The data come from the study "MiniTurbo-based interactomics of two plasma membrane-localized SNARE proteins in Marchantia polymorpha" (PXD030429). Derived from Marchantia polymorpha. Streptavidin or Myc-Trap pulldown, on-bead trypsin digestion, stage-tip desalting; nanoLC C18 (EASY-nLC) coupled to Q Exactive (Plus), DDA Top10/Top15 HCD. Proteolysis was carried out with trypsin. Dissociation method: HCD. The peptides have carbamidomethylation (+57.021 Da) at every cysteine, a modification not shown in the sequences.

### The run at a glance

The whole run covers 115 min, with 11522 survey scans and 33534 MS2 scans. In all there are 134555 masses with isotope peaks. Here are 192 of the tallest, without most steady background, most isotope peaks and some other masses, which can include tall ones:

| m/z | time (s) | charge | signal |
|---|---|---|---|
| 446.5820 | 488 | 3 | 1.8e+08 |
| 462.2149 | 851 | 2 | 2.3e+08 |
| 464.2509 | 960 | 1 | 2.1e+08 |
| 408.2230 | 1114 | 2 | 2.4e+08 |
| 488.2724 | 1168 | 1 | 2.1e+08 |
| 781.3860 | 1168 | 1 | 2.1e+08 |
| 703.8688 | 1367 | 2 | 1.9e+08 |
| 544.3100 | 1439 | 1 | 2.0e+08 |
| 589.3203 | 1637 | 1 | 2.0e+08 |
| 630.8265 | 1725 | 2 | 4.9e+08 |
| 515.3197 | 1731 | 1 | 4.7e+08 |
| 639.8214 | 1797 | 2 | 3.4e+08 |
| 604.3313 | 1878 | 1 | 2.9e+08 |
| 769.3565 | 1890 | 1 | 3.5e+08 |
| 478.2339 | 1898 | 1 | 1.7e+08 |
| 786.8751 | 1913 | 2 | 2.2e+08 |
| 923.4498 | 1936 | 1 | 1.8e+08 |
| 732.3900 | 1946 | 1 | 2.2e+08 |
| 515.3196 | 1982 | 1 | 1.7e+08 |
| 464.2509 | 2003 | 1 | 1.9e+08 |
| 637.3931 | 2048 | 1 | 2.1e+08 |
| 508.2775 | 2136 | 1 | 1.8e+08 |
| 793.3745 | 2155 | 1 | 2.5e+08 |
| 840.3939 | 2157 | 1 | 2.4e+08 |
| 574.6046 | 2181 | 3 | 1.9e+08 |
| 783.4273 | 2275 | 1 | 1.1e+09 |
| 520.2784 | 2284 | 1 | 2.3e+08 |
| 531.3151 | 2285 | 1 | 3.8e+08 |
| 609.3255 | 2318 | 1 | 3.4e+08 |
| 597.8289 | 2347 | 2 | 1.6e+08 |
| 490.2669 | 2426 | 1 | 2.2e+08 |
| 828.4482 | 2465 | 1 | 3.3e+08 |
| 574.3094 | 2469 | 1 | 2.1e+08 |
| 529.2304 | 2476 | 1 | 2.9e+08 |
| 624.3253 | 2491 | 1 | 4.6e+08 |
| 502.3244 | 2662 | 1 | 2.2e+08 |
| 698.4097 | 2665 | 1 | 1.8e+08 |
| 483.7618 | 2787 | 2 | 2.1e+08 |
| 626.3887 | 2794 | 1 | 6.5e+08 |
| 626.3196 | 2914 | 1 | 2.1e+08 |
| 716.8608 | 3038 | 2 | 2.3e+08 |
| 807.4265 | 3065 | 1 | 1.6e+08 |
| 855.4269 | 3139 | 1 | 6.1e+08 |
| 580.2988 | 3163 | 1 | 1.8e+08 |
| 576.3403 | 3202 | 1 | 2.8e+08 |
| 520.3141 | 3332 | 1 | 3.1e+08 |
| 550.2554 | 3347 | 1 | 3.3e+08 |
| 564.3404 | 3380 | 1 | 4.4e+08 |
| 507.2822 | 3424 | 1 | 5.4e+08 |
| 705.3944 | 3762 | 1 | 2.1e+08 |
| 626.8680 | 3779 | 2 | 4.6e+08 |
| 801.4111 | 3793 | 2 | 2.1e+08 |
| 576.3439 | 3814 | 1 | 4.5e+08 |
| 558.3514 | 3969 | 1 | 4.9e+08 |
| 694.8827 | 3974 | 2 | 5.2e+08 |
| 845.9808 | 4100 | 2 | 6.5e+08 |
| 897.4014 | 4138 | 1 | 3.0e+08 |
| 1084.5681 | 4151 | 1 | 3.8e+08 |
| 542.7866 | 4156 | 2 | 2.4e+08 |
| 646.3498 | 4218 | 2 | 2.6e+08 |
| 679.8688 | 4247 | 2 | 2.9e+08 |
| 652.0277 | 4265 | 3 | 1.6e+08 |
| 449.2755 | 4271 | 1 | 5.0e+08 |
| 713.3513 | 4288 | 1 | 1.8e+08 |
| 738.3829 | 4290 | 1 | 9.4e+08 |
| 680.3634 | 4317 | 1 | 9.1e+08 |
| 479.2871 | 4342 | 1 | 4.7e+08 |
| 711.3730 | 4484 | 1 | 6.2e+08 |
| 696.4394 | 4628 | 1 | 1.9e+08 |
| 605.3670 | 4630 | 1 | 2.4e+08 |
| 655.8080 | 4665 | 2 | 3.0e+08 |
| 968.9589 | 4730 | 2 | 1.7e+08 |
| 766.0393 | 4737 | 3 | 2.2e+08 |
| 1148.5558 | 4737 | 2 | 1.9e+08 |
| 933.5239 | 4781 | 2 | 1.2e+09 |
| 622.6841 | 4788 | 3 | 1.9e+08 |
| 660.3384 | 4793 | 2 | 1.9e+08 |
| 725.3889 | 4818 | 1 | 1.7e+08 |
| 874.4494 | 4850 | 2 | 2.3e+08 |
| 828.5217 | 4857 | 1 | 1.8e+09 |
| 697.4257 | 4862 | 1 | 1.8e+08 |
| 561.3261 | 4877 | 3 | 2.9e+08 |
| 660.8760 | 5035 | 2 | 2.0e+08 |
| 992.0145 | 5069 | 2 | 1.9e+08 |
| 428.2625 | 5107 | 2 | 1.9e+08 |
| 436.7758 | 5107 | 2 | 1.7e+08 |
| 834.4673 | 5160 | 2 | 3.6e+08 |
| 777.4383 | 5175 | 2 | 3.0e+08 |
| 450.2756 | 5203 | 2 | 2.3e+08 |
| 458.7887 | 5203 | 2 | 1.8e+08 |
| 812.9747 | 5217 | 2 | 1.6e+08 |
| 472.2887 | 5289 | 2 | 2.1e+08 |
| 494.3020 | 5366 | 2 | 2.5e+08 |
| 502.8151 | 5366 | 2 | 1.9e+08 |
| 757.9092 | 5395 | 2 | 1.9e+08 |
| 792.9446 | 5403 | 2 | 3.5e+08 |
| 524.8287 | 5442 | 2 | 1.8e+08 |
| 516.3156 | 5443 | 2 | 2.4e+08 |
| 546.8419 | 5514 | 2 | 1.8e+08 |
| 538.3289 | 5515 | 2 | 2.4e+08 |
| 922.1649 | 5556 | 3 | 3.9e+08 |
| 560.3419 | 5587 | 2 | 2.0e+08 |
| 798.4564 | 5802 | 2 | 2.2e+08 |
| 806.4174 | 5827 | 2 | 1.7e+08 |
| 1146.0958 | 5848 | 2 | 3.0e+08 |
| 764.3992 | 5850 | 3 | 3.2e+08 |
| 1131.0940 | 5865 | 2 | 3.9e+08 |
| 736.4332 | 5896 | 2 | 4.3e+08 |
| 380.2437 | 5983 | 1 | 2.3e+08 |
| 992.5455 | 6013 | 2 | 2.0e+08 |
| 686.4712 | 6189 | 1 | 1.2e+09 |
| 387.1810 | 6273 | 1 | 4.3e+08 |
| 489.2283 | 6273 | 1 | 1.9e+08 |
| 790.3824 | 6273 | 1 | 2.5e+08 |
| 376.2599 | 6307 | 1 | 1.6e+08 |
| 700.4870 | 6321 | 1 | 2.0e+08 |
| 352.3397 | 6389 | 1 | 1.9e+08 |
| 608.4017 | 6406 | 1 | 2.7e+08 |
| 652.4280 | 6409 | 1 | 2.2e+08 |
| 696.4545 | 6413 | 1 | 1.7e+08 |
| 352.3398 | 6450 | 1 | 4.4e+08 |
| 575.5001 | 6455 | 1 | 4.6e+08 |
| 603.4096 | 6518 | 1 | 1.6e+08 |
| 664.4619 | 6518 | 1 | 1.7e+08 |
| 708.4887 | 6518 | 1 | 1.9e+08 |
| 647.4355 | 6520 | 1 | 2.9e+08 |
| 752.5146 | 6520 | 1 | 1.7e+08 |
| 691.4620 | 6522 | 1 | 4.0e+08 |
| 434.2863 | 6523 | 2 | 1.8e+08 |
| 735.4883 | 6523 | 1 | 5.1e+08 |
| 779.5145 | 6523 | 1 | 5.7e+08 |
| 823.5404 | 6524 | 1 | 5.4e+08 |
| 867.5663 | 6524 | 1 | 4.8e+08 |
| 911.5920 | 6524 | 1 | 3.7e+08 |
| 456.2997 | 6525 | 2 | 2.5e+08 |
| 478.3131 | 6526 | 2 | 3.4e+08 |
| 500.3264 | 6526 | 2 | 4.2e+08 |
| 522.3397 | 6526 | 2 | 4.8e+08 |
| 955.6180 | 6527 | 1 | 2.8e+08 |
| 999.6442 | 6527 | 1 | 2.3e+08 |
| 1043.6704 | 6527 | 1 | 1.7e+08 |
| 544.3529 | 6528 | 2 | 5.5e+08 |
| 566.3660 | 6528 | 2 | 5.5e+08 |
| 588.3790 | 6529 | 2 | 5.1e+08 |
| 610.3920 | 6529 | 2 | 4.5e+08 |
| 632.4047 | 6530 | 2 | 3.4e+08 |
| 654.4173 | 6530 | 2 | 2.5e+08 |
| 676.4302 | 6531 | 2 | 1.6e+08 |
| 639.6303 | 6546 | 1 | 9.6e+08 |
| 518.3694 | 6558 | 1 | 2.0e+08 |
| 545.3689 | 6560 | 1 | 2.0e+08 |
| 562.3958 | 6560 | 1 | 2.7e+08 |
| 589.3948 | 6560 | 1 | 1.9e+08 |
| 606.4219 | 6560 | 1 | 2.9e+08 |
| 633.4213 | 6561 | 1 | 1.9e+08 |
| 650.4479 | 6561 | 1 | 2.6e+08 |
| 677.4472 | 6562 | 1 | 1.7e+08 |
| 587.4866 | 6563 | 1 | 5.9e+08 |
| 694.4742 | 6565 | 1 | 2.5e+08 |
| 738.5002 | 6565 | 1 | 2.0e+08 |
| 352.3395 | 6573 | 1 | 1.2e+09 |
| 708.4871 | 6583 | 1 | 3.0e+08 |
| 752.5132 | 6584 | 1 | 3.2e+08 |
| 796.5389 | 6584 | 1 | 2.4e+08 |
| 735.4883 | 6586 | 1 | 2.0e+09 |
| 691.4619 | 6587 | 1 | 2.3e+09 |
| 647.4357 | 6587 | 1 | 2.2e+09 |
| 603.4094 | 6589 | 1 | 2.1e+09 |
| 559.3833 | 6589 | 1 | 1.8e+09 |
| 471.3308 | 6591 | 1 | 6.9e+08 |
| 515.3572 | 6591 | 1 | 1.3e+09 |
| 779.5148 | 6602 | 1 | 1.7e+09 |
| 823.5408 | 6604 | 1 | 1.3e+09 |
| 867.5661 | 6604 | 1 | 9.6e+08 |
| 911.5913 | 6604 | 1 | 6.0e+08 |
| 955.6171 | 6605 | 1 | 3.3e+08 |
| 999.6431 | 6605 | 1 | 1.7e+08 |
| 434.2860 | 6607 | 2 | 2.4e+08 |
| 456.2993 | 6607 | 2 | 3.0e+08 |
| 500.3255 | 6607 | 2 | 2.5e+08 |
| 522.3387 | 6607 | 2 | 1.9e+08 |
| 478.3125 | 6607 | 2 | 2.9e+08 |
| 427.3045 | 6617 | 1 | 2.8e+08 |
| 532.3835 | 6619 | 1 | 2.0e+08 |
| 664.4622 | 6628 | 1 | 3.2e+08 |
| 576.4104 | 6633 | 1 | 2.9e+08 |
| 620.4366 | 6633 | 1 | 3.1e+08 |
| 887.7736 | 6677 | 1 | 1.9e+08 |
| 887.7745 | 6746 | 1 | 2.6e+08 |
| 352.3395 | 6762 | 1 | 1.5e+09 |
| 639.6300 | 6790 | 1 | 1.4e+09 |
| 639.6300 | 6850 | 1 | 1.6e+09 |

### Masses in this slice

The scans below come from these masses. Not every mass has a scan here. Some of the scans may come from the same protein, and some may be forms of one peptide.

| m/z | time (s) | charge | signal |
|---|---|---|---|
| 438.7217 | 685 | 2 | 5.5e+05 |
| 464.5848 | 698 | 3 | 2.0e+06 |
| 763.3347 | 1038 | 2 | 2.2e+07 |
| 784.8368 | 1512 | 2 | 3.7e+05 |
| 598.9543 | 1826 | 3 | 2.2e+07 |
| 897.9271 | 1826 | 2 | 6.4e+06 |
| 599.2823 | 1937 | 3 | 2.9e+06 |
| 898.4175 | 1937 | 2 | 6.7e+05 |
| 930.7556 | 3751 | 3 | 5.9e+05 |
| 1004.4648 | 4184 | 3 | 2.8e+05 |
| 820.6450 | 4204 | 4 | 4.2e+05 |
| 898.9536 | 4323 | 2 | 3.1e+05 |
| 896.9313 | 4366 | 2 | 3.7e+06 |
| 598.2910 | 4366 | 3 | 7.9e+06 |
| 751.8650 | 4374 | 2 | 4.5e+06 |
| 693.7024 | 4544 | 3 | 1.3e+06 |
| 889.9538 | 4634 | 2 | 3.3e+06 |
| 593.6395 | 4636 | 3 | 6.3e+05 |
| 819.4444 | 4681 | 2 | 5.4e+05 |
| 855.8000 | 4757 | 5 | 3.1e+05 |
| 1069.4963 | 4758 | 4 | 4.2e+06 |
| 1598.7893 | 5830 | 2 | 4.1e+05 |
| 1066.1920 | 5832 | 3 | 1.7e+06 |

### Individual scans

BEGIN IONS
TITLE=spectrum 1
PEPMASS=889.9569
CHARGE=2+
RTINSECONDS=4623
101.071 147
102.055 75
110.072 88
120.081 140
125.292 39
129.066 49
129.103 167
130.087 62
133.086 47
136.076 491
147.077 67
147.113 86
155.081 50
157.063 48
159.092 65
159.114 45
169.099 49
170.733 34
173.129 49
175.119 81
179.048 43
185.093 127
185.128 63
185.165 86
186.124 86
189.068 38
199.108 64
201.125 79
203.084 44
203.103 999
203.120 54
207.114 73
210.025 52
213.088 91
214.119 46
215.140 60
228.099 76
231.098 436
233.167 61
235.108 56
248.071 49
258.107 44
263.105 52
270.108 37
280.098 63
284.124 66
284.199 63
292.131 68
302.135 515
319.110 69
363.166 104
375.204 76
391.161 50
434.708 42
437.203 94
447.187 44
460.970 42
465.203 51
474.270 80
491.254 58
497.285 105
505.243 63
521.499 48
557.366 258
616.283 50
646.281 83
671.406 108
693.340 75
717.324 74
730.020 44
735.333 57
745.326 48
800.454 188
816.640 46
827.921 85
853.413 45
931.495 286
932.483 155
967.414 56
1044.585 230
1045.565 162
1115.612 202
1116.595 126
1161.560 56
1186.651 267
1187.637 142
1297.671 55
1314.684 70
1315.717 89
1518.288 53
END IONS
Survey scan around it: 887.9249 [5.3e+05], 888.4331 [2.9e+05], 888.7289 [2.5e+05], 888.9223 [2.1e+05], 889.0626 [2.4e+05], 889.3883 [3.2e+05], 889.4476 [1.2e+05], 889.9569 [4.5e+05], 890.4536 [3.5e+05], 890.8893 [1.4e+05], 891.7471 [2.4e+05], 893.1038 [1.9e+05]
Assignments:
a2 203.103
b3 302.135
imm(Y) 136.076
b2 231.098
y8 931.495
y11 1186.651
y5 557.366
y9 1044.585
y10 1115.612
y7 800.454
y1-H2O 129.103
imm(Q) 101.071
PS internal 185.093
y6 671.406
AYQ internal 363.166
a4 437.203
b2-H2O 213.088
y1 147.113
b6-H2O 646.281
SL internal 201.125
imm(E) 102.055
b7-H2O 717.324
AY-CO internal 207.114
YQ internal 292.131
b3-H2O 284.124
AL internal 185.128
y1-NH3 130.087
b7 735.333
AY internal 235.108
y12-NH3 1297.671
b4 465.203
SL-CO internal 173.129
b4-H2O 447.187
Likeliest peptide: TEAYQAALMENPSLIK
Chance of being right: 99%
Source protein: Protein arginine N-methyltransferase domain-containing protein (Mp_5g14740, A0AAF6BIF2)

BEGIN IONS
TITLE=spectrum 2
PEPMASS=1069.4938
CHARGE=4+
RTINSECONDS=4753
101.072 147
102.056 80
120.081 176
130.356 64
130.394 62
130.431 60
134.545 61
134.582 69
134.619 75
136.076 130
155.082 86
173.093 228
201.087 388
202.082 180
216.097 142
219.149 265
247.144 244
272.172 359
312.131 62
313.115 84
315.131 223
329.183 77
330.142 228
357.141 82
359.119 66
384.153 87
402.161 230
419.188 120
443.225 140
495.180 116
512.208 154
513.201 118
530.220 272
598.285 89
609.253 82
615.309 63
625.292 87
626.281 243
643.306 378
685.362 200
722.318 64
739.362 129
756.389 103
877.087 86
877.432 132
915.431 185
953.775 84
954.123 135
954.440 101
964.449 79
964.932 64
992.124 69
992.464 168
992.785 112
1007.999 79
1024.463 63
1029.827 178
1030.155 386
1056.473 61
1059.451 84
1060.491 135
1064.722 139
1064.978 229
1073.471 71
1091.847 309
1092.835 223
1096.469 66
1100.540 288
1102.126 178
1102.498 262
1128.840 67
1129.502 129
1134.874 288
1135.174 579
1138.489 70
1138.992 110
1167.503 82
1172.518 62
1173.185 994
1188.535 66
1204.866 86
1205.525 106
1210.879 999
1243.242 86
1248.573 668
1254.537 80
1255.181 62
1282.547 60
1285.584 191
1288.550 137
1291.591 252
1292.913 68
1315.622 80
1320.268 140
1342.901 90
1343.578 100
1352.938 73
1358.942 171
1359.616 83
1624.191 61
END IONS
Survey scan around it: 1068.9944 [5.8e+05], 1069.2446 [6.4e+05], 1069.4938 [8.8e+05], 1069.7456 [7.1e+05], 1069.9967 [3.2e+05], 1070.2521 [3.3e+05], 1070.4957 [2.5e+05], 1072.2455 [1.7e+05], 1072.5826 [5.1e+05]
Assignments:
y33+++ 1210.879
y32+++ 1173.185
y34+++ 1248.573
b2 201.087
y28+++ M+1 1030.155
b6 643.306
y2 272.172
y30+++ 1091.847
y31+++ 1134.874
y20++ 1100.540
b5 530.220
b36+++ 1291.591
b6-NH3 626.281
b4 402.161
p-NH3++++ M+1 1064.978
a2 173.093
NSQ internal 330.142
b3 315.131
y6 685.362
y25+++ 915.431
NS internal 202.082
y28+++ 1029.827
imm(F) 120.081
y27+++ M+1 992.464
b5-H2O 512.208
imm(Q) 101.072
SQ internal 216.097
NSQL internal 443.225
y36+++ 1320.268
p-NH3++++ 1064.722
b7-NH3 739.362
b5-NH3 513.201
b7 756.389
b6-H2O 625.292
b4-H2O 384.153
y24+++ 877.087
y26+++ 953.775
imm(E) 102.056
SQL internal 329.183
y27+++ 992.124
y16+++ 615.309
NSQ-H2O internal 312.131
Likeliest peptide: AENSQLIDEADIDDDRASDGEVAANRDLVNFNDVANEPR picked at isotope +2
Chance of being right: 40%
Next best: AENSQLIDEADIDDDRASDGEVAANRDLVNFN(deam)DVANEPR picked at isotope +1 [30%]; AENSQLIDEADIDDDRASDGEVAANRDLVN(deam)FNDVANEPR picked at isotope +1 [5%]; AENSQLIDEADIDDDRASDGEVAAN(deam)RDLVNFNDVANEPR picked at isotope +1 [5%]
The 1 Da shift has two readings: isotope or deamidation.
Source protein: Protein arginine N-methyltransferase domain-containing protein (Mp_5g14740, A0AAF6BIF2)

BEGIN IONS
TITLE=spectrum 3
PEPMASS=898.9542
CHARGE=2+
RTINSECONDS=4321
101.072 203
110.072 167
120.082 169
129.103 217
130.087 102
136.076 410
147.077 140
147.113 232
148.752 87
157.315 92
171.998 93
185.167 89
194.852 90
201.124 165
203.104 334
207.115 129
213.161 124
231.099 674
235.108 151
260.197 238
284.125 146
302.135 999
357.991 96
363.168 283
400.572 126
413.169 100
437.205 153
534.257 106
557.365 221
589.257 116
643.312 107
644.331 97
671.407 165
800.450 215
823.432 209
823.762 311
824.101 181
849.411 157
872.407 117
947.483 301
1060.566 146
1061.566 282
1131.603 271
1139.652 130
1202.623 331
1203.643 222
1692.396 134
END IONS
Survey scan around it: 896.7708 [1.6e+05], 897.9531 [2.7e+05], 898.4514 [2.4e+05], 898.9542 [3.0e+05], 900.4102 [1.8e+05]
Assignments:
b3 302.135
b2 231.099
imm(Y) 136.076
a2 203.104
y8 947.483
AYQ internal 363.168
y9 M+1 1061.566
y10 1131.603
y2 260.197
y1 147.113
y5 557.365
y1-H2O 129.103
y7 800.450
imm(Q) 101.072
SL internal 201.124
y6 671.407
AY internal 235.108
b3-H2O 284.125
y9 1060.566
y1-NH3 130.087
Likeliest peptide: TEAYQAALM(ox)ENPSLIK picked at isotope +2
Chance of being right: 99%
Source protein: Protein arginine N-methyltransferase domain-containing protein (Mp_5g14740, A0AAF6BIF2)

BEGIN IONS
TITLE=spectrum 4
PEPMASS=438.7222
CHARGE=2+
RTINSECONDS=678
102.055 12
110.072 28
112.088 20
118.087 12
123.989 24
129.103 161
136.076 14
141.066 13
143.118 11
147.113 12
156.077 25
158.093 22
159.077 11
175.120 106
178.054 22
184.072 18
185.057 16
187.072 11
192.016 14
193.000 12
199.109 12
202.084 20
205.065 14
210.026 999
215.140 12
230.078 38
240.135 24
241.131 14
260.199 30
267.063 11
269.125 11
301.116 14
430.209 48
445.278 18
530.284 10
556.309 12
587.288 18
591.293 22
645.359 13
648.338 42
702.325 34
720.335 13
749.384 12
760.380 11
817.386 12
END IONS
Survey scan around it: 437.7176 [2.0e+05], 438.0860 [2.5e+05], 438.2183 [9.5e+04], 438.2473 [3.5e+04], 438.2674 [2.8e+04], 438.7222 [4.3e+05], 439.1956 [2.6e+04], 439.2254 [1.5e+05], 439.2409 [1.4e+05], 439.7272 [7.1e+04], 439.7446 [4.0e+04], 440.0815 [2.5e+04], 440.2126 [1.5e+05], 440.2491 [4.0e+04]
Assignments:
y1 175.120
p-NH3++ 430.209
b6 702.325
y1-NH3 158.093
y5 591.293
imm(R-NH3) 112.088
b5 587.288
y6 720.335
imm(E) 102.055
b2-NH3 269.125
b4 530.284
Likeliest peptide: REMLGDR
Chance of being right: 85%
Source protein: Protein arginine N-methyltransferase domain-containing protein (Mp_5g14740, A0AAF6BIF2)

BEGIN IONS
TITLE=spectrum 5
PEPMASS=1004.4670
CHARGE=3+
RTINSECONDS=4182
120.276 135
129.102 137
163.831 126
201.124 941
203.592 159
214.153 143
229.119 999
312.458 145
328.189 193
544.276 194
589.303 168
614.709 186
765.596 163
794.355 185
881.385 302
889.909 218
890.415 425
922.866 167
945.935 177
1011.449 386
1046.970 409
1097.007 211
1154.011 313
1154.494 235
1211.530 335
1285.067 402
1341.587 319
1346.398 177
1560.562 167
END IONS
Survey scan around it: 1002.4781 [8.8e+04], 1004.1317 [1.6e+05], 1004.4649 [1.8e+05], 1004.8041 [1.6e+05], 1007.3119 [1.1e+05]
Assignments:
b2 229.119
a2 201.124
y18++ M+1 890.415
y21++ 1046.970
y20++ 1011.449
y26++ 1341.587
y23++ 1154.011
y9 881.385
y18++ 889.909
b3 328.189
y8 794.355
y19-NH3++ 945.935
b5 589.303
y1-H2O 129.102
Likeliest peptide: DLVNFNDVANEPRDANGTSVSSESASEGK picked at isotope +2
Chance of being right: 60%
Next best: DLVNFN(deam)DVANEPRDANGTSVSSESASEGK picked at isotope +1 [25%]
The 1 Da shift has two readings: isotope or deamidation.
Source protein: Protein arginine N-methyltransferase domain-containing protein (Mp_5g14740, A0AAF6BIF2)

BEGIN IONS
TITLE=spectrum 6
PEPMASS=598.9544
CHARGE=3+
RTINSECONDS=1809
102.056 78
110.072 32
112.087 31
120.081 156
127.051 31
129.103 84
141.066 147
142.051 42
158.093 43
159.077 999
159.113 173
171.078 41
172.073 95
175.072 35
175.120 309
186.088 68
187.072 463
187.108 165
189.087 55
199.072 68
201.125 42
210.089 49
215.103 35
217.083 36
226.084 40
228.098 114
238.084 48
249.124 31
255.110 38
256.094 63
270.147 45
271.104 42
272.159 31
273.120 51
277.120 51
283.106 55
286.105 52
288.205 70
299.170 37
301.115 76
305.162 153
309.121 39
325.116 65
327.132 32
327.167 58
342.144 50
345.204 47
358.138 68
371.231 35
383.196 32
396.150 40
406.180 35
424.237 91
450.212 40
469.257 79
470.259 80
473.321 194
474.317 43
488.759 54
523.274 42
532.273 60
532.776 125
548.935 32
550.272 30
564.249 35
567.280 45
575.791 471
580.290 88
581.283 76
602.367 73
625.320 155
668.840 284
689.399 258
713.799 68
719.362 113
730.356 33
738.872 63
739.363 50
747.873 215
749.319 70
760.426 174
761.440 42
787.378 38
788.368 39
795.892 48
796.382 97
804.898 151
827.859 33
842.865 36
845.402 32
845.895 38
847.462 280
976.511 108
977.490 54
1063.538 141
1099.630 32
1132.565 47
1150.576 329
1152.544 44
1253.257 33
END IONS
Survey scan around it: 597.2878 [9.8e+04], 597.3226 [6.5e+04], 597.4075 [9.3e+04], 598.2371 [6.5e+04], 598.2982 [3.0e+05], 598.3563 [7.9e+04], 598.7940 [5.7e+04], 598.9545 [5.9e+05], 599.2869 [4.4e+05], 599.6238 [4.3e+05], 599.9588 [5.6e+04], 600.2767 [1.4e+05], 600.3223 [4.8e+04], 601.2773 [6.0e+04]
Assignments:
a2 159.077
y11++ 575.791
b2 187.072
y11 1150.576
y1 175.120
y13++ 668.840
y8 847.462
y6 689.399
y15++ 747.873
y4 473.321
y7 760.426
SV-CO internal 159.113
SV internal 187.108
y12++ 625.320
y16++ 804.898
y10 1063.538
y14++ 719.362
y9 976.511
y16-NH3++ 796.382
NG internal 172.073
y8++ 424.237
imm(E) 102.056
b3 301.115
y5 602.367
y2 288.205
AN internal 186.088
b4 358.138
SE-H2O internal 199.072
y15-H2O++ 738.872
y10++ 532.273
TS internal 189.087
b3-H2O 283.106
y9++ 488.759
a3 273.120
y15-NH3++ 739.363
y16-H2O++ 795.892
y11-H2O 1132.565
y6++ 345.204
y11-NH3++ 567.280
y1-NH3 158.093
y10-H2O++ 523.274
TS-H2O internal 171.078
SE internal 217.083
SS internal 175.072
imm(R-NH3) 112.087
Likeliest peptide: DANGTSVSSESASEGKLR
Chance of being right: 99%
Source protein: Protein arginine N-methyltransferase domain-containing protein (Mp_5g14740, A0AAF6BIF2)

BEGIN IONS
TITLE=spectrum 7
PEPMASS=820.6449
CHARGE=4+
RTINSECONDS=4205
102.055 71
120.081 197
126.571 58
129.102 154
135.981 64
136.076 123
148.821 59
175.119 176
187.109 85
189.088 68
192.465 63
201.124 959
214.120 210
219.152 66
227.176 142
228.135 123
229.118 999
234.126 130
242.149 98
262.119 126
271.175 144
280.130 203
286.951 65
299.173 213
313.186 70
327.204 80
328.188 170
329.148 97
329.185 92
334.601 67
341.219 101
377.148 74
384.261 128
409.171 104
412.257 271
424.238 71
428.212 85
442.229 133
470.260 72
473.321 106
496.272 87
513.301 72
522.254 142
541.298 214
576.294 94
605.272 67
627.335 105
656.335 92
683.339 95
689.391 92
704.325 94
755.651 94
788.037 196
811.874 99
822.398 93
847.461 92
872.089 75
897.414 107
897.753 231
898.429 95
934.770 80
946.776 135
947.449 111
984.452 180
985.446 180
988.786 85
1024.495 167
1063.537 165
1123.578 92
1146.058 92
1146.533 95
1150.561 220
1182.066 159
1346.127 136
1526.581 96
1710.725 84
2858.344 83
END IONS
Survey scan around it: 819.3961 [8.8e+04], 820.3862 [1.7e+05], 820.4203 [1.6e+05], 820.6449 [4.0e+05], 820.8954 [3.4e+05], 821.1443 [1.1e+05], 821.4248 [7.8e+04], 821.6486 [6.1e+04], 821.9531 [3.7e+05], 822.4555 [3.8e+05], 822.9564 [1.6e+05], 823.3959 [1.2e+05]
Assignments:
b2 229.118
a2 201.124
y26+++ 897.753
y11 1150.561
VN internal 214.120
imm(F) 120.081
y1 175.119
b3 328.188
y20++ 1024.495
y10 1063.537
y23++ 1182.066
y2-NH3 271.175
y26++ 1346.127
y27+++ 946.776
b4 442.229
NF internal 262.119
y4 473.321
NDV internal 329.148
y20+++ 683.339
y22++ 1146.533
y6 689.391
y8 847.461
SV internal 187.109
LVN internal 327.204
FND internal 377.148
imm(E) 102.055
y8++ 424.238
TS internal 189.088
Likeliest peptide: DLVNFNDVAN(deam)EPRDANGTSVSSESASEGKLR
Chance of being right: 30%
Next best: DLVNFNDVANEPRDANGTSVSSESASEGKLR picked at isotope +1 [25%]; DLVNFN(deam)DVANEPRDANGTSVSSESASEGKLR [15%]; DLVNFNDVANEPRDAN(deam)GTSVSSESASEGKLR [15%]
The 1 Da shift has two readings: isotope or deamidation.
Source protein: Protein arginine N-methyltransferase domain-containing protein (Mp_5g14740, A0AAF6BIF2)

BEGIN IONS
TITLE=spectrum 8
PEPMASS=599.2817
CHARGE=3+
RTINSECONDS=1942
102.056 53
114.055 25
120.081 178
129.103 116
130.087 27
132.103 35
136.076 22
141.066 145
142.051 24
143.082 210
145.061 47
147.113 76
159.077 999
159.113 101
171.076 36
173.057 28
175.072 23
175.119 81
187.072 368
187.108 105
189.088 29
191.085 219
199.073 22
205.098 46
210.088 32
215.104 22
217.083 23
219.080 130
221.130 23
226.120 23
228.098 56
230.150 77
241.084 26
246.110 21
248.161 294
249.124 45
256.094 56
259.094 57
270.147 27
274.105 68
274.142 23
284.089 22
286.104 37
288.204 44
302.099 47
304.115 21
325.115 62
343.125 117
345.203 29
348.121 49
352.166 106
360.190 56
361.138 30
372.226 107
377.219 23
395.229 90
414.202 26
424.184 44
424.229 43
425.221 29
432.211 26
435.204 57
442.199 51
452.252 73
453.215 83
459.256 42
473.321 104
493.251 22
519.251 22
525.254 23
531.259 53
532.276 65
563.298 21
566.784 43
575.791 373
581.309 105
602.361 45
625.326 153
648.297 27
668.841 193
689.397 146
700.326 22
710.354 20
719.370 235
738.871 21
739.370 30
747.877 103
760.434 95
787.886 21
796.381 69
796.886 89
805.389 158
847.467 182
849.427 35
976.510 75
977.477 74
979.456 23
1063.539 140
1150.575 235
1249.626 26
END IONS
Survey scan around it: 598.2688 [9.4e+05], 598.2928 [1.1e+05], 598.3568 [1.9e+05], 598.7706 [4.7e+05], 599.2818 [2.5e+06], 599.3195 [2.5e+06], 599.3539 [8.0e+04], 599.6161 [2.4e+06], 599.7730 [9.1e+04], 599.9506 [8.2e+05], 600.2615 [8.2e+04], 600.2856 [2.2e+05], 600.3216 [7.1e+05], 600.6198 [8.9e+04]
Compared with scan 6, this peptide measures about 0.98 Da heavier. The peaks in common include that scan's y10, y10++, y11, y11++, y12++, y13++, y14++ and y15++. Shifted by that mass, divided by the ion's charge: that scan's b3 to 302.099, y16++ to 805.389.
Assignments:
a2 159.077
y11++ 575.791
b2 187.072
y14++ 719.370
y11 1150.575
y13++ 668.841
y8 847.467
y16++ 805.389
y12++ 625.326
y6 689.397
y10 1063.539
SV internal 187.108
y4 473.321
y15++ 747.877
SV-CO internal 159.113
y7 760.434
y16-H2O++ M+1 796.886
y1 175.119
y9 976.510
y16-H2O++ 796.381
a3 274.105
y10++ 532.276
GTS-H2O internal 228.098
imm(E) 102.056
N(deam)G-CO internal 145.061
b3 302.099
y5 602.361
y2 288.204
y11-H2O++ 566.784
SSE-H2O internal 286.104
TS-H2O internal 171.076
y15-H2O++ M+1 739.370
N(deam)GTS internal 361.138
y6++ 345.203
TS internal 189.088
N(deam)G internal 173.057
SS internal 175.072
SVS internal 274.142
SE internal 217.083
b3-H2O 284.089
SE-H2O internal 199.073
y15-H2O++ 738.871
GTS internal 246.110
SSE internal 304.115
y14-H2O++ 710.354
Likeliest peptide: DAN(deam)GTSVSSESASEGKLR
Chance of being right: 99%
Source protein: Protein arginine N-methyltransferase domain-containing protein (Mp_5g14740, A0AAF6BIF2)

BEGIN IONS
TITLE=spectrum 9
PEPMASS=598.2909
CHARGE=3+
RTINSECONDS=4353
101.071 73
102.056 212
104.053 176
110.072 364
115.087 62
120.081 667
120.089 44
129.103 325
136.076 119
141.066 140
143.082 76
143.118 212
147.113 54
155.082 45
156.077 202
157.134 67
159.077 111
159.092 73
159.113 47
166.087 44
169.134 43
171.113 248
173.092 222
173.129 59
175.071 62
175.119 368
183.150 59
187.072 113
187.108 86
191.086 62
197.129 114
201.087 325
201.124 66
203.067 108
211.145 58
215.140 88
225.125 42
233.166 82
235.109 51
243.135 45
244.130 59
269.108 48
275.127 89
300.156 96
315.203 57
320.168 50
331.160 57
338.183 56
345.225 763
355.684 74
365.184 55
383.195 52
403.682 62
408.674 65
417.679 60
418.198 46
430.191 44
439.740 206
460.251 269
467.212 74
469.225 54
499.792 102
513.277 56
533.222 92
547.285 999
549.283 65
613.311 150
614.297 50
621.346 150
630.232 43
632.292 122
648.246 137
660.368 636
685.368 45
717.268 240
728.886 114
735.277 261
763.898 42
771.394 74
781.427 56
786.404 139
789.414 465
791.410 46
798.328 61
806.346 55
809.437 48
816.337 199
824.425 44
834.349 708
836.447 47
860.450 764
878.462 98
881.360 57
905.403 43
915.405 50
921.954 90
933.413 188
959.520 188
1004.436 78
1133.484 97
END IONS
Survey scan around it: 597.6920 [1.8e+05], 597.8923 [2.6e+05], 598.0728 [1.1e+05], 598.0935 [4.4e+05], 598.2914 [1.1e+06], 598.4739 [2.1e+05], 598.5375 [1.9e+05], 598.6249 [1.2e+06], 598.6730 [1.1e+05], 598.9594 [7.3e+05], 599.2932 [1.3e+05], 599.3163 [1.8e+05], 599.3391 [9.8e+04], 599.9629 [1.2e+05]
Assignments:
y5 547.285
y8 860.450
y3 345.225
b8 834.349
y6 660.368
y7 789.414
y1 175.119
b4-NH3++ 201.087
y4 460.251
b7 735.277
VA internal 171.113
b7-H2O 717.268
imm(E) 102.056
VA-CO internal 143.118
b8-H2O 816.337
y9 959.520
b9 933.413
b6 648.246
b2 203.067
b11 1133.484
VAE internal 300.156
b5 533.222
EL-CO internal 215.140
SV internal 187.108
y7-H2O 771.394
b9++ 467.212
LS internal 201.124
b8-H2O++ 408.674
a2 175.071
b8++ 417.679
LS-CO internal 173.129
DK internal 244.130
b3 331.160
b9-H2O 915.405
SV-CO internal 159.113
b4 418.198
EL internal 243.135
b3++ 166.087
b6-H2O 630.232
EL-H2O internal 225.125
Likeliest peptide: SDKSDDSVVAELSDGIR
Chance of being right: 99%
Source protein: Protein arginine N-methyltransferase domain-containing protein (Mp_5g14740, A0AAF6BIF2)

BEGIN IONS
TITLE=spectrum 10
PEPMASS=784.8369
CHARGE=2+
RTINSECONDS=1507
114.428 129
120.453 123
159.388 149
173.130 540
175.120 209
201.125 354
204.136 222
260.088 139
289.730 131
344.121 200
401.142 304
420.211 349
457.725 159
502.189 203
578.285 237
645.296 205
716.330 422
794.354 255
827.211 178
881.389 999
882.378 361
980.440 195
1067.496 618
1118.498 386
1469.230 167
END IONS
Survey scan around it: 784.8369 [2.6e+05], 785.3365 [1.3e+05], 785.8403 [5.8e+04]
Assignments:
y9 881.389
y11 1067.496
y4 420.211
b4 401.142
y8 794.354
y6 578.285
y2 204.136
b5 502.189
b3 344.121
y10 980.440
Likeliest peptide: (carb)-DANGTSVSSESASEGK
Chance of being right: 85%
Source protein: Protein arginine N-methyltransferase domain-containing protein (Mp_5g14740, A0AAF6BIF2)

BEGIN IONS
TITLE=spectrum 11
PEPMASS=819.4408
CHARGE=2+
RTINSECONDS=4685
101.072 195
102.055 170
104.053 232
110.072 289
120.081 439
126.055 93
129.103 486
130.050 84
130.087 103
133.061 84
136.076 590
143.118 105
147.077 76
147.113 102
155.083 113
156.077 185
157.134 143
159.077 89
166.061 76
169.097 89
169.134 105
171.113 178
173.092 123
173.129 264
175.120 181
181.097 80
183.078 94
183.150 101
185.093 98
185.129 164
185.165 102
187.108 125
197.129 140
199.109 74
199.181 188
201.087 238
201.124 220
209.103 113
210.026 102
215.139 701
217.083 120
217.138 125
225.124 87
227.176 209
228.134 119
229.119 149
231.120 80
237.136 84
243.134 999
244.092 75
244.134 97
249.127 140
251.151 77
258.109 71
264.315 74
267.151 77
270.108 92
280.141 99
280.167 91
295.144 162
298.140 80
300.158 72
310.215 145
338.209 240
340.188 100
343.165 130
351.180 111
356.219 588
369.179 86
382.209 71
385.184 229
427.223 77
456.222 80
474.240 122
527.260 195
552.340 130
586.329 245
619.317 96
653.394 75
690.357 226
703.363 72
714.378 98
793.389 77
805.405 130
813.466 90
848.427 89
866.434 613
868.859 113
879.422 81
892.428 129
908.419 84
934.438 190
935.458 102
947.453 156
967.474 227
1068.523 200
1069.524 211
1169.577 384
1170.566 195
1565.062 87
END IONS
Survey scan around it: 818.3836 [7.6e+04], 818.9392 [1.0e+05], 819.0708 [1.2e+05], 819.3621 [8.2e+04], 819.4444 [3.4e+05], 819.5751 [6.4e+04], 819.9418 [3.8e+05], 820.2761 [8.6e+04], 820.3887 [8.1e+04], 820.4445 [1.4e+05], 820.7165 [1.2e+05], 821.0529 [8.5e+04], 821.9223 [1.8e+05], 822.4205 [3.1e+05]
Assignments:
b2 243.134
a2 215.139
y9 866.434
b3 356.219
y12 1169.577
imm(H) 110.072
b3-H2O 338.209
y4 385.184
y10 967.474
y11 M+1 1069.524
y11 1068.523
y6 527.260
a1 102.055
b5-H2O 552.340
AAHA internal 351.180
PEI internal 340.188
AAH internal 280.141
PEIAAH internal 619.317
y2-H2O 159.077
y9-H2O 848.427
b2-H2O 225.124
y5 456.222
b6-H2O 653.394
TTP internal 300.158
Likeliest peptide: ELLLTTTPEIAAHASA
Chance of being right: 99%
Source protein: Protein arginine N-methyltransferase domain-containing protein (Mp_5g14740, A0AAF6BIF2)

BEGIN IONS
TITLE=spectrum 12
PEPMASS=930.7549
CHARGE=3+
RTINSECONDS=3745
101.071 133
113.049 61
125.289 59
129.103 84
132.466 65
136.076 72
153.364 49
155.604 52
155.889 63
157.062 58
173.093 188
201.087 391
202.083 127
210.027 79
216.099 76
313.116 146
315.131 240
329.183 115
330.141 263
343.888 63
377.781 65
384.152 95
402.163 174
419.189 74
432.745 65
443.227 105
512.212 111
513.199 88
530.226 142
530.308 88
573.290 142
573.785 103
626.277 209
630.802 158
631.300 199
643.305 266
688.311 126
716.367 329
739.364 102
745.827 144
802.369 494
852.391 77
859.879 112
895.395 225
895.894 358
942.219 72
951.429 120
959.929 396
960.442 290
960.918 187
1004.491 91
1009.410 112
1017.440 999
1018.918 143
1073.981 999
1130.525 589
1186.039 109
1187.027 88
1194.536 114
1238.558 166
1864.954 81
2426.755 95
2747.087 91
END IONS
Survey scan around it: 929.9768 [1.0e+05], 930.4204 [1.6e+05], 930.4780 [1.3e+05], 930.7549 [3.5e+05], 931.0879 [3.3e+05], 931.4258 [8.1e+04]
Assignments:
y19++ 1017.440
y20++ 1073.981
y21++ 1130.525
y15++ 802.369
y18++ 959.929
b2 201.087
y17++ M+1 895.894
y7 716.367
b6 643.305
NSQ internal 330.141
b3 315.131
y17++ 895.395
b6-NH3 626.277
y12++ M+1 631.300
a2 173.093
b4 402.163
y12++ 630.802
y14++ 745.827
b5 530.226
y11++ 573.290
imm(Q) 101.071
NS internal 202.083
y13++ 688.311
SQL internal 329.183
y22++ 1194.536
y16++ 859.879
b5-H2O 512.212
y22-NH3++ 1186.039
NSQL internal 443.227
b7-NH3 739.364
b4-H2O 384.152
b5-NH3 513.199
y5 530.308
SQ internal 216.099
Likeliest peptide: AENSQLIDEADIDDDRASDGEVAANR picked at isotope +1
Chance of being right: 99%
Source protein: Protein arginine N-methyltransferase domain-containing protein (Mp_5g14740, A0AAF6BIF2)

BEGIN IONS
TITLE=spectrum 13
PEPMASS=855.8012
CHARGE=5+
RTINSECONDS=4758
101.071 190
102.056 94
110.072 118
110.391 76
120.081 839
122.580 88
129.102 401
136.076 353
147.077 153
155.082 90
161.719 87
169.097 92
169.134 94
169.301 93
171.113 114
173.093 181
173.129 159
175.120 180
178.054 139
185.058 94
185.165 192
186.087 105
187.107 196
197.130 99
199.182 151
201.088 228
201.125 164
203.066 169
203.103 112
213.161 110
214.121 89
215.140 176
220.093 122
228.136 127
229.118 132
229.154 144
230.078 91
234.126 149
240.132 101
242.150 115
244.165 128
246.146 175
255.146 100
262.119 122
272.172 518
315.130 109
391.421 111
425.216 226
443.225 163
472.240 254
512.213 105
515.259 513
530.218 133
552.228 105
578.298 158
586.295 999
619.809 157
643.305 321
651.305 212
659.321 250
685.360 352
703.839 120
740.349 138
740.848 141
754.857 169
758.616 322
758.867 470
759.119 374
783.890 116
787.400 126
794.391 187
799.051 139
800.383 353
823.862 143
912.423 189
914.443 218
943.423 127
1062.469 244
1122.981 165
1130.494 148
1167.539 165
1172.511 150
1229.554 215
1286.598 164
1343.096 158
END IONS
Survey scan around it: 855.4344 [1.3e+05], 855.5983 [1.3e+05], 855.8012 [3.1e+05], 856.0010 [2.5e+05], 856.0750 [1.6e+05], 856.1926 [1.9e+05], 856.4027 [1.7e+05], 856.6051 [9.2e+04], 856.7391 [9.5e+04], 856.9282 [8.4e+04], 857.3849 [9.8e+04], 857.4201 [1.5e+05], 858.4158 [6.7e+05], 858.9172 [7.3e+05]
Assignments:
y5 586.295
imm(F) 120.081
y2 272.172
y4 515.259
y7 800.383
y6 685.360
b6 643.305
b2 201.088
y8 914.443
imm(Q) 101.071
a2 173.093
y1 175.120
NSQL internal 443.225
b21++ 1130.494
b5 530.218
VAA internal 242.150
b3 315.130
b5-H2O 512.213
y2-NH3 255.146
imm(E) 102.056
Likeliest peptide: AENSQLIDEADIDDDRASDGEVAANRDLVNFNDVANEPR picked at isotope +2
Chance of being right: 80%
Source protein: Protein arginine N-methyltransferase domain-containing protein (Mp_5g14740, A0AAF6BIF2), if the peptide is right

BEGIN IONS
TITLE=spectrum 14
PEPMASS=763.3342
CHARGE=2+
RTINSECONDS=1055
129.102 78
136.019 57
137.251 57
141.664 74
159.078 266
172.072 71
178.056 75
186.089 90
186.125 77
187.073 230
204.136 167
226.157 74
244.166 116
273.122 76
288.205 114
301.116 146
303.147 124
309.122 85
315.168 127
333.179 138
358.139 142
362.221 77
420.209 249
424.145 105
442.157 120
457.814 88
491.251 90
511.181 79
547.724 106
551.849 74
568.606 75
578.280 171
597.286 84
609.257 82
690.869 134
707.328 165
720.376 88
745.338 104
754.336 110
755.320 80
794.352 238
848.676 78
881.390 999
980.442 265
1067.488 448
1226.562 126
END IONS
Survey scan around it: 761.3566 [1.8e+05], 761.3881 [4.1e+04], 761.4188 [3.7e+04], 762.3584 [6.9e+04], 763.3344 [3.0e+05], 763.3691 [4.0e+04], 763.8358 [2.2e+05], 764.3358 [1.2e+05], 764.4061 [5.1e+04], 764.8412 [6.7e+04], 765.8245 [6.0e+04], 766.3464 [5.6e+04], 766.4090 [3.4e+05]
Against scan 10, this peptide measures about 43.01 Da lighter. Recurring here: scan 10's y2, y4, y6, y8, y9, y10 and y11. Moved by the same mass: scan 10's b3 to 301.116, b4 to 358.139.
Assignments:
y9 881.390
y11 1067.488
a2 159.078
y10 980.442
y4 420.209
y8 794.352
b2 187.073
y6 578.280
y2 204.136
y7 707.328
b3 301.116
b4 358.139
y3 333.179
y3-H2O 315.168
b5-NH3 442.157
p-H2O++ 754.336
y5 491.251
AN internal 186.089
y1-H2O 129.102
y2-H2O 186.125
a3 273.122
NG internal 172.072
Likeliest peptide: DANGTSVSSESASEGK
Chance of being right: 99%
Source protein: Protein arginine N-methyltransferase domain-containing protein (Mp_5g14740, A0AAF6BIF2)

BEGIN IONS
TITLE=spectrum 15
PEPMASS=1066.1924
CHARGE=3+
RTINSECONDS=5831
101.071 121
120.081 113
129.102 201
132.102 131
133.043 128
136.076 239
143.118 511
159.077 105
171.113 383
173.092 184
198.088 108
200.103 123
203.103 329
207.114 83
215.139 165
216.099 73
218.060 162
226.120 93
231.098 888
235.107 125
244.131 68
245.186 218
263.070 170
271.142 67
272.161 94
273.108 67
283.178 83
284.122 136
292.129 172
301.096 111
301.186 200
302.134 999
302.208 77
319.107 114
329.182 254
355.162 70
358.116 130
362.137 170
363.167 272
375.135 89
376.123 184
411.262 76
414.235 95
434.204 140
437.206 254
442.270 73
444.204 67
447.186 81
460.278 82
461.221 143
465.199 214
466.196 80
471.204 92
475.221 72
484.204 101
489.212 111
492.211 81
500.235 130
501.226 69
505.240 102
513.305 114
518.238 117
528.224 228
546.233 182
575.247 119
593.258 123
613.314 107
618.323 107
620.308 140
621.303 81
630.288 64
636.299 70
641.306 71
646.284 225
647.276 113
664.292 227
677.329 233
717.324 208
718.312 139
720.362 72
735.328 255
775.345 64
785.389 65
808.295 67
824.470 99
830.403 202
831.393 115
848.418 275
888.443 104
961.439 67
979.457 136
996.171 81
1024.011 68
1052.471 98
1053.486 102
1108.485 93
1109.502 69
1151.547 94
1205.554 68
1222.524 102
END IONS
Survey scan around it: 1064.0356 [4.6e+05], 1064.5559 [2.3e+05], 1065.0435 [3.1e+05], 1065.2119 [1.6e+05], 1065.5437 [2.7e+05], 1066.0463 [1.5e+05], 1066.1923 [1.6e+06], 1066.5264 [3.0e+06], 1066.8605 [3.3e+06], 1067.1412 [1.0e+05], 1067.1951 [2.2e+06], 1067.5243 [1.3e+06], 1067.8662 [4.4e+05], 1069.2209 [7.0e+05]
Relative to scan 1, the neutral mass is about 1417.66 Da heavier. Shared peaks include that scan's b2, b3, b4 and b7.
Assignments:
b3 302.134
b2 231.098
AV-CO internal 143.118
AV internal 171.113
a2 203.103
b8 848.418
AYQ internal 363.167
b7 735.328
GTGI internal 329.182
a4 437.206
imm(Y) 136.076
y7 677.329
b6 664.292
b6-H2O 646.284
y2 245.186
b4 465.199
b7-H2O 717.324
b8-H2O 830.403
YQ internal 292.129
VM(ox)D internal 362.137
M(ox)D internal 263.070
GC internal 218.060
y6 620.308
AYQA internal 434.204
b7-NH3 718.312
b3-H2O 284.122
b9 979.457
y1 132.102
imm(C(cam)) 133.043
AY internal 235.107
QA internal 200.103
b5 593.258
imm(Q) 101.071
b5-H2O 575.247
b8-NH3 831.393
CGT internal 319.107
b6-NH3 647.276
CGT-H2O internal 301.096
GTG-H2O internal 198.088
GT internal 159.077
y10 1052.471
KDAV internal 414.235
TGI internal 272.161
y11 1151.547
b10 1108.485
MEN internal 375.135
AY-CO internal 207.114
y5 460.278
b4-H2O 447.186
EAYQ internal 492.211
y3 302.208
PSLI internal 411.262
GTG internal 216.099
y5-H2O 442.270
VM(ox)DL internal 475.221
a6 636.299
KD internal 244.131
QAA internal 271.142
b9-H2O 961.439
Likeliest peptide: TEAYQAALMENPSLIKDAVVM(ox)DLGCGTGIL
Chance of being right: 99%
Source protein: Protein arginine N-methyltransferase domain-containing protein (Mp_5g14740, A0AAF6BIF2)

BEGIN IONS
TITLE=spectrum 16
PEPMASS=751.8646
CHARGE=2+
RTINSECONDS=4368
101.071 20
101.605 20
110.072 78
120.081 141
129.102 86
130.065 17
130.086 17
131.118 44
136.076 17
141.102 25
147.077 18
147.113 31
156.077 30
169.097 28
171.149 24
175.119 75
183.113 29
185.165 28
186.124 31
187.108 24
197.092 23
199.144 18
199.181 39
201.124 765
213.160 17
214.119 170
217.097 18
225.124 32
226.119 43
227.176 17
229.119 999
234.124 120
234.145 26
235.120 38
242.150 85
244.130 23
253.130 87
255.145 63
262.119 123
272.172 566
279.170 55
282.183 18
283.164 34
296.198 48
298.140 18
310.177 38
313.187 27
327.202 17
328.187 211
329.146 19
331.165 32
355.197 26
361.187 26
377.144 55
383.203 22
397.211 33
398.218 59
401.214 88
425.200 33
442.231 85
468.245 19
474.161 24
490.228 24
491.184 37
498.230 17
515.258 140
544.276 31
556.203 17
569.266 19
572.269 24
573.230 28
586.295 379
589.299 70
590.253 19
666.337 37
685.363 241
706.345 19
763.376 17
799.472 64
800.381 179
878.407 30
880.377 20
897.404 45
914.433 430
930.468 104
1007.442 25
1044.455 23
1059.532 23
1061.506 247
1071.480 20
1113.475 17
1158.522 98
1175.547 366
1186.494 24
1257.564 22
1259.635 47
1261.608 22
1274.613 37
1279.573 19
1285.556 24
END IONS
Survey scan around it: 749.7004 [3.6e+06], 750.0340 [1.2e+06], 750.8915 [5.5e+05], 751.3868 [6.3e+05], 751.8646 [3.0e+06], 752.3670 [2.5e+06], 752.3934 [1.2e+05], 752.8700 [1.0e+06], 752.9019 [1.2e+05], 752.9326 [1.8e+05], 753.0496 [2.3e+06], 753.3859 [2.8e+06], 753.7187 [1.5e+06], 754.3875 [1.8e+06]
Assignments:
b2 229.119
a2 201.124
y2 272.172
y8 914.433
y5 586.295
y10 1175.547
y9 1061.506
y6 685.363
b3 328.187
VN internal 214.119
imm(F) 120.081
y4 515.258
NF internal 262.119
NF-CO internal 234.124
y10-NH3 1158.522
y3 401.214
b4 442.231
y1 175.119
b5 589.299
y2-NH3 255.145
FND internal 377.144
y8-NH3 897.404
b3-H2O 310.177
y11 1274.613
b4-NH3 425.200
VN-CO internal 186.124
LV-CO internal 185.165
VNF internal 361.187
b5-NH3 572.269
y3-H2O 383.203
NDV internal 329.146
y5-NH3 569.266
LVN internal 327.202
y4-NH3 498.230
LV internal 213.160
Likeliest peptide: DLVNFNDVANEPR
Chance of being right: 99%
Source protein: Protein arginine N-methyltransferase domain-containing protein (Mp_5g14740, A0AAF6BIF2)

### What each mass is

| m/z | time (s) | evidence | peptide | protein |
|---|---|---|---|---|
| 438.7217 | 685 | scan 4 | REMLGDR | Protein arginine N-methyltransferase domain-containing protein (A0AAF6BIF2) |
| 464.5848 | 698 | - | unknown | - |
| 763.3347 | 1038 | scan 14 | DANGTSVSSESASEGK | Protein arginine N-methyltransferase domain-containing protein (A0AAF6BIF2) |
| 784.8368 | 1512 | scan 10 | (carb)-DANGTSVSSESASEGK | Protein arginine N-methyltransferase domain-containing protein (A0AAF6BIF2) |
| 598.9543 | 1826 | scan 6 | DANGTSVSSESASEGKLR | Protein arginine N-methyltransferase domain-containing protein (A0AAF6BIF2) |
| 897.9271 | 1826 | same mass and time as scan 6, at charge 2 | DANGTSVSSESASEGKLR | Protein arginine N-methyltransferase domain-containing protein (A0AAF6BIF2) |
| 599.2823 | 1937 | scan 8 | DAN(deam)GTSVSSESASEGKLR | Protein arginine N-methyltransferase domain-containing protein (A0AAF6BIF2) |
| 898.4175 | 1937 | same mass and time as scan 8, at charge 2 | DAN(deam)GTSVSSESASEGKLR | Protein arginine N-methyltransferase domain-containing protein (A0AAF6BIF2) |
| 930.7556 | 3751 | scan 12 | AENSQLIDEADIDDDRASDGEVAANR picked at isotope +1 | Protein arginine N-methyltransferase domain-containing protein (A0AAF6BIF2) |
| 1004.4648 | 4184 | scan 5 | DLVNFNDVANEPRDANGTSVSSESASEGK picked at isotope +2 (uncertain) | Protein arginine N-methyltransferase domain-containing protein (A0AAF6BIF2) |
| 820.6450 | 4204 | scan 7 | DLVNFNDVAN(deam)EPRDANGTSVSSESASEGKLR (uncertain) | Protein arginine N-methyltransferase domain-containing protein (A0AAF6BIF2) |
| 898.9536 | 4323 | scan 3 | TEAYQAALM(ox)ENPSLIK picked at isotope +2 | Protein arginine N-methyltransferase domain-containing protein (A0AAF6BIF2) |
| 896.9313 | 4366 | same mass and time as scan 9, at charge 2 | SDKSDDSVVAELSDGIR | Protein arginine N-methyltransferase domain-containing protein (A0AAF6BIF2) |
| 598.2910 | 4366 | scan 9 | SDKSDDSVVAELSDGIR | Protein arginine N-methyltransferase domain-containing protein (A0AAF6BIF2) |
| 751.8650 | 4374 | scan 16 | DLVNFNDVANEPR | Protein arginine N-methyltransferase domain-containing protein (A0AAF6BIF2) |
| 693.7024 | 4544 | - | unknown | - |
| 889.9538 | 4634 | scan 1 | TEAYQAALMENPSLIK | Protein arginine N-methyltransferase domain-containing protein (A0AAF6BIF2) |
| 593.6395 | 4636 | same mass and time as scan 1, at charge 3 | TEAYQAALMENPSLIK | Protein arginine N-methyltransferase domain-containing protein (A0AAF6BIF2) |
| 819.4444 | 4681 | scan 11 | ELLLTTTPEIAAHASA | Protein arginine N-methyltransferase domain-containing protein (A0AAF6BIF2) |
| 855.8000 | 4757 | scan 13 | AENSQLIDEADIDDDRASDGEVAANRDLVNFNDVANEPR picked at isotope +2 (uncertain) | Protein arginine N-methyltransferase domain-containing protein (A0AAF6BIF2), if the peptide is right |
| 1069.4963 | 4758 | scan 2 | AENSQLIDEADIDDDRASDGEVAANRDLVNFNDVANEPR picked at isotope +2 (uncertain) | Protein arginine N-methyltransferase domain-containing protein (A0AAF6BIF2) |
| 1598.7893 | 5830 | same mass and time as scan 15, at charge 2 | TEAYQAALMENPSLIKDAVVM(ox)DLGCGTGIL | Protein arginine N-methyltransferase domain-containing protein (A0AAF6BIF2) |
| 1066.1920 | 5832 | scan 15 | TEAYQAALMENPSLIKDAVVM(ox)DLGCGTGIL | Protein arginine N-methyltransferase domain-containing protein (A0AAF6BIF2) |

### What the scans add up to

- Scans 1, 2, 3, 4, 5, 6, 7, 8, 9, 10, 11, 12, 14, 15 and 16: 12 peptides of Protein arginine N-methyltransferase domain-containing protein (Mp_5g14740, A0AAF6BIF2). These scans cover residues 182-214, 223-279, 313-319 and 322-351 of its 682 residues. Scan 13 may belong here too.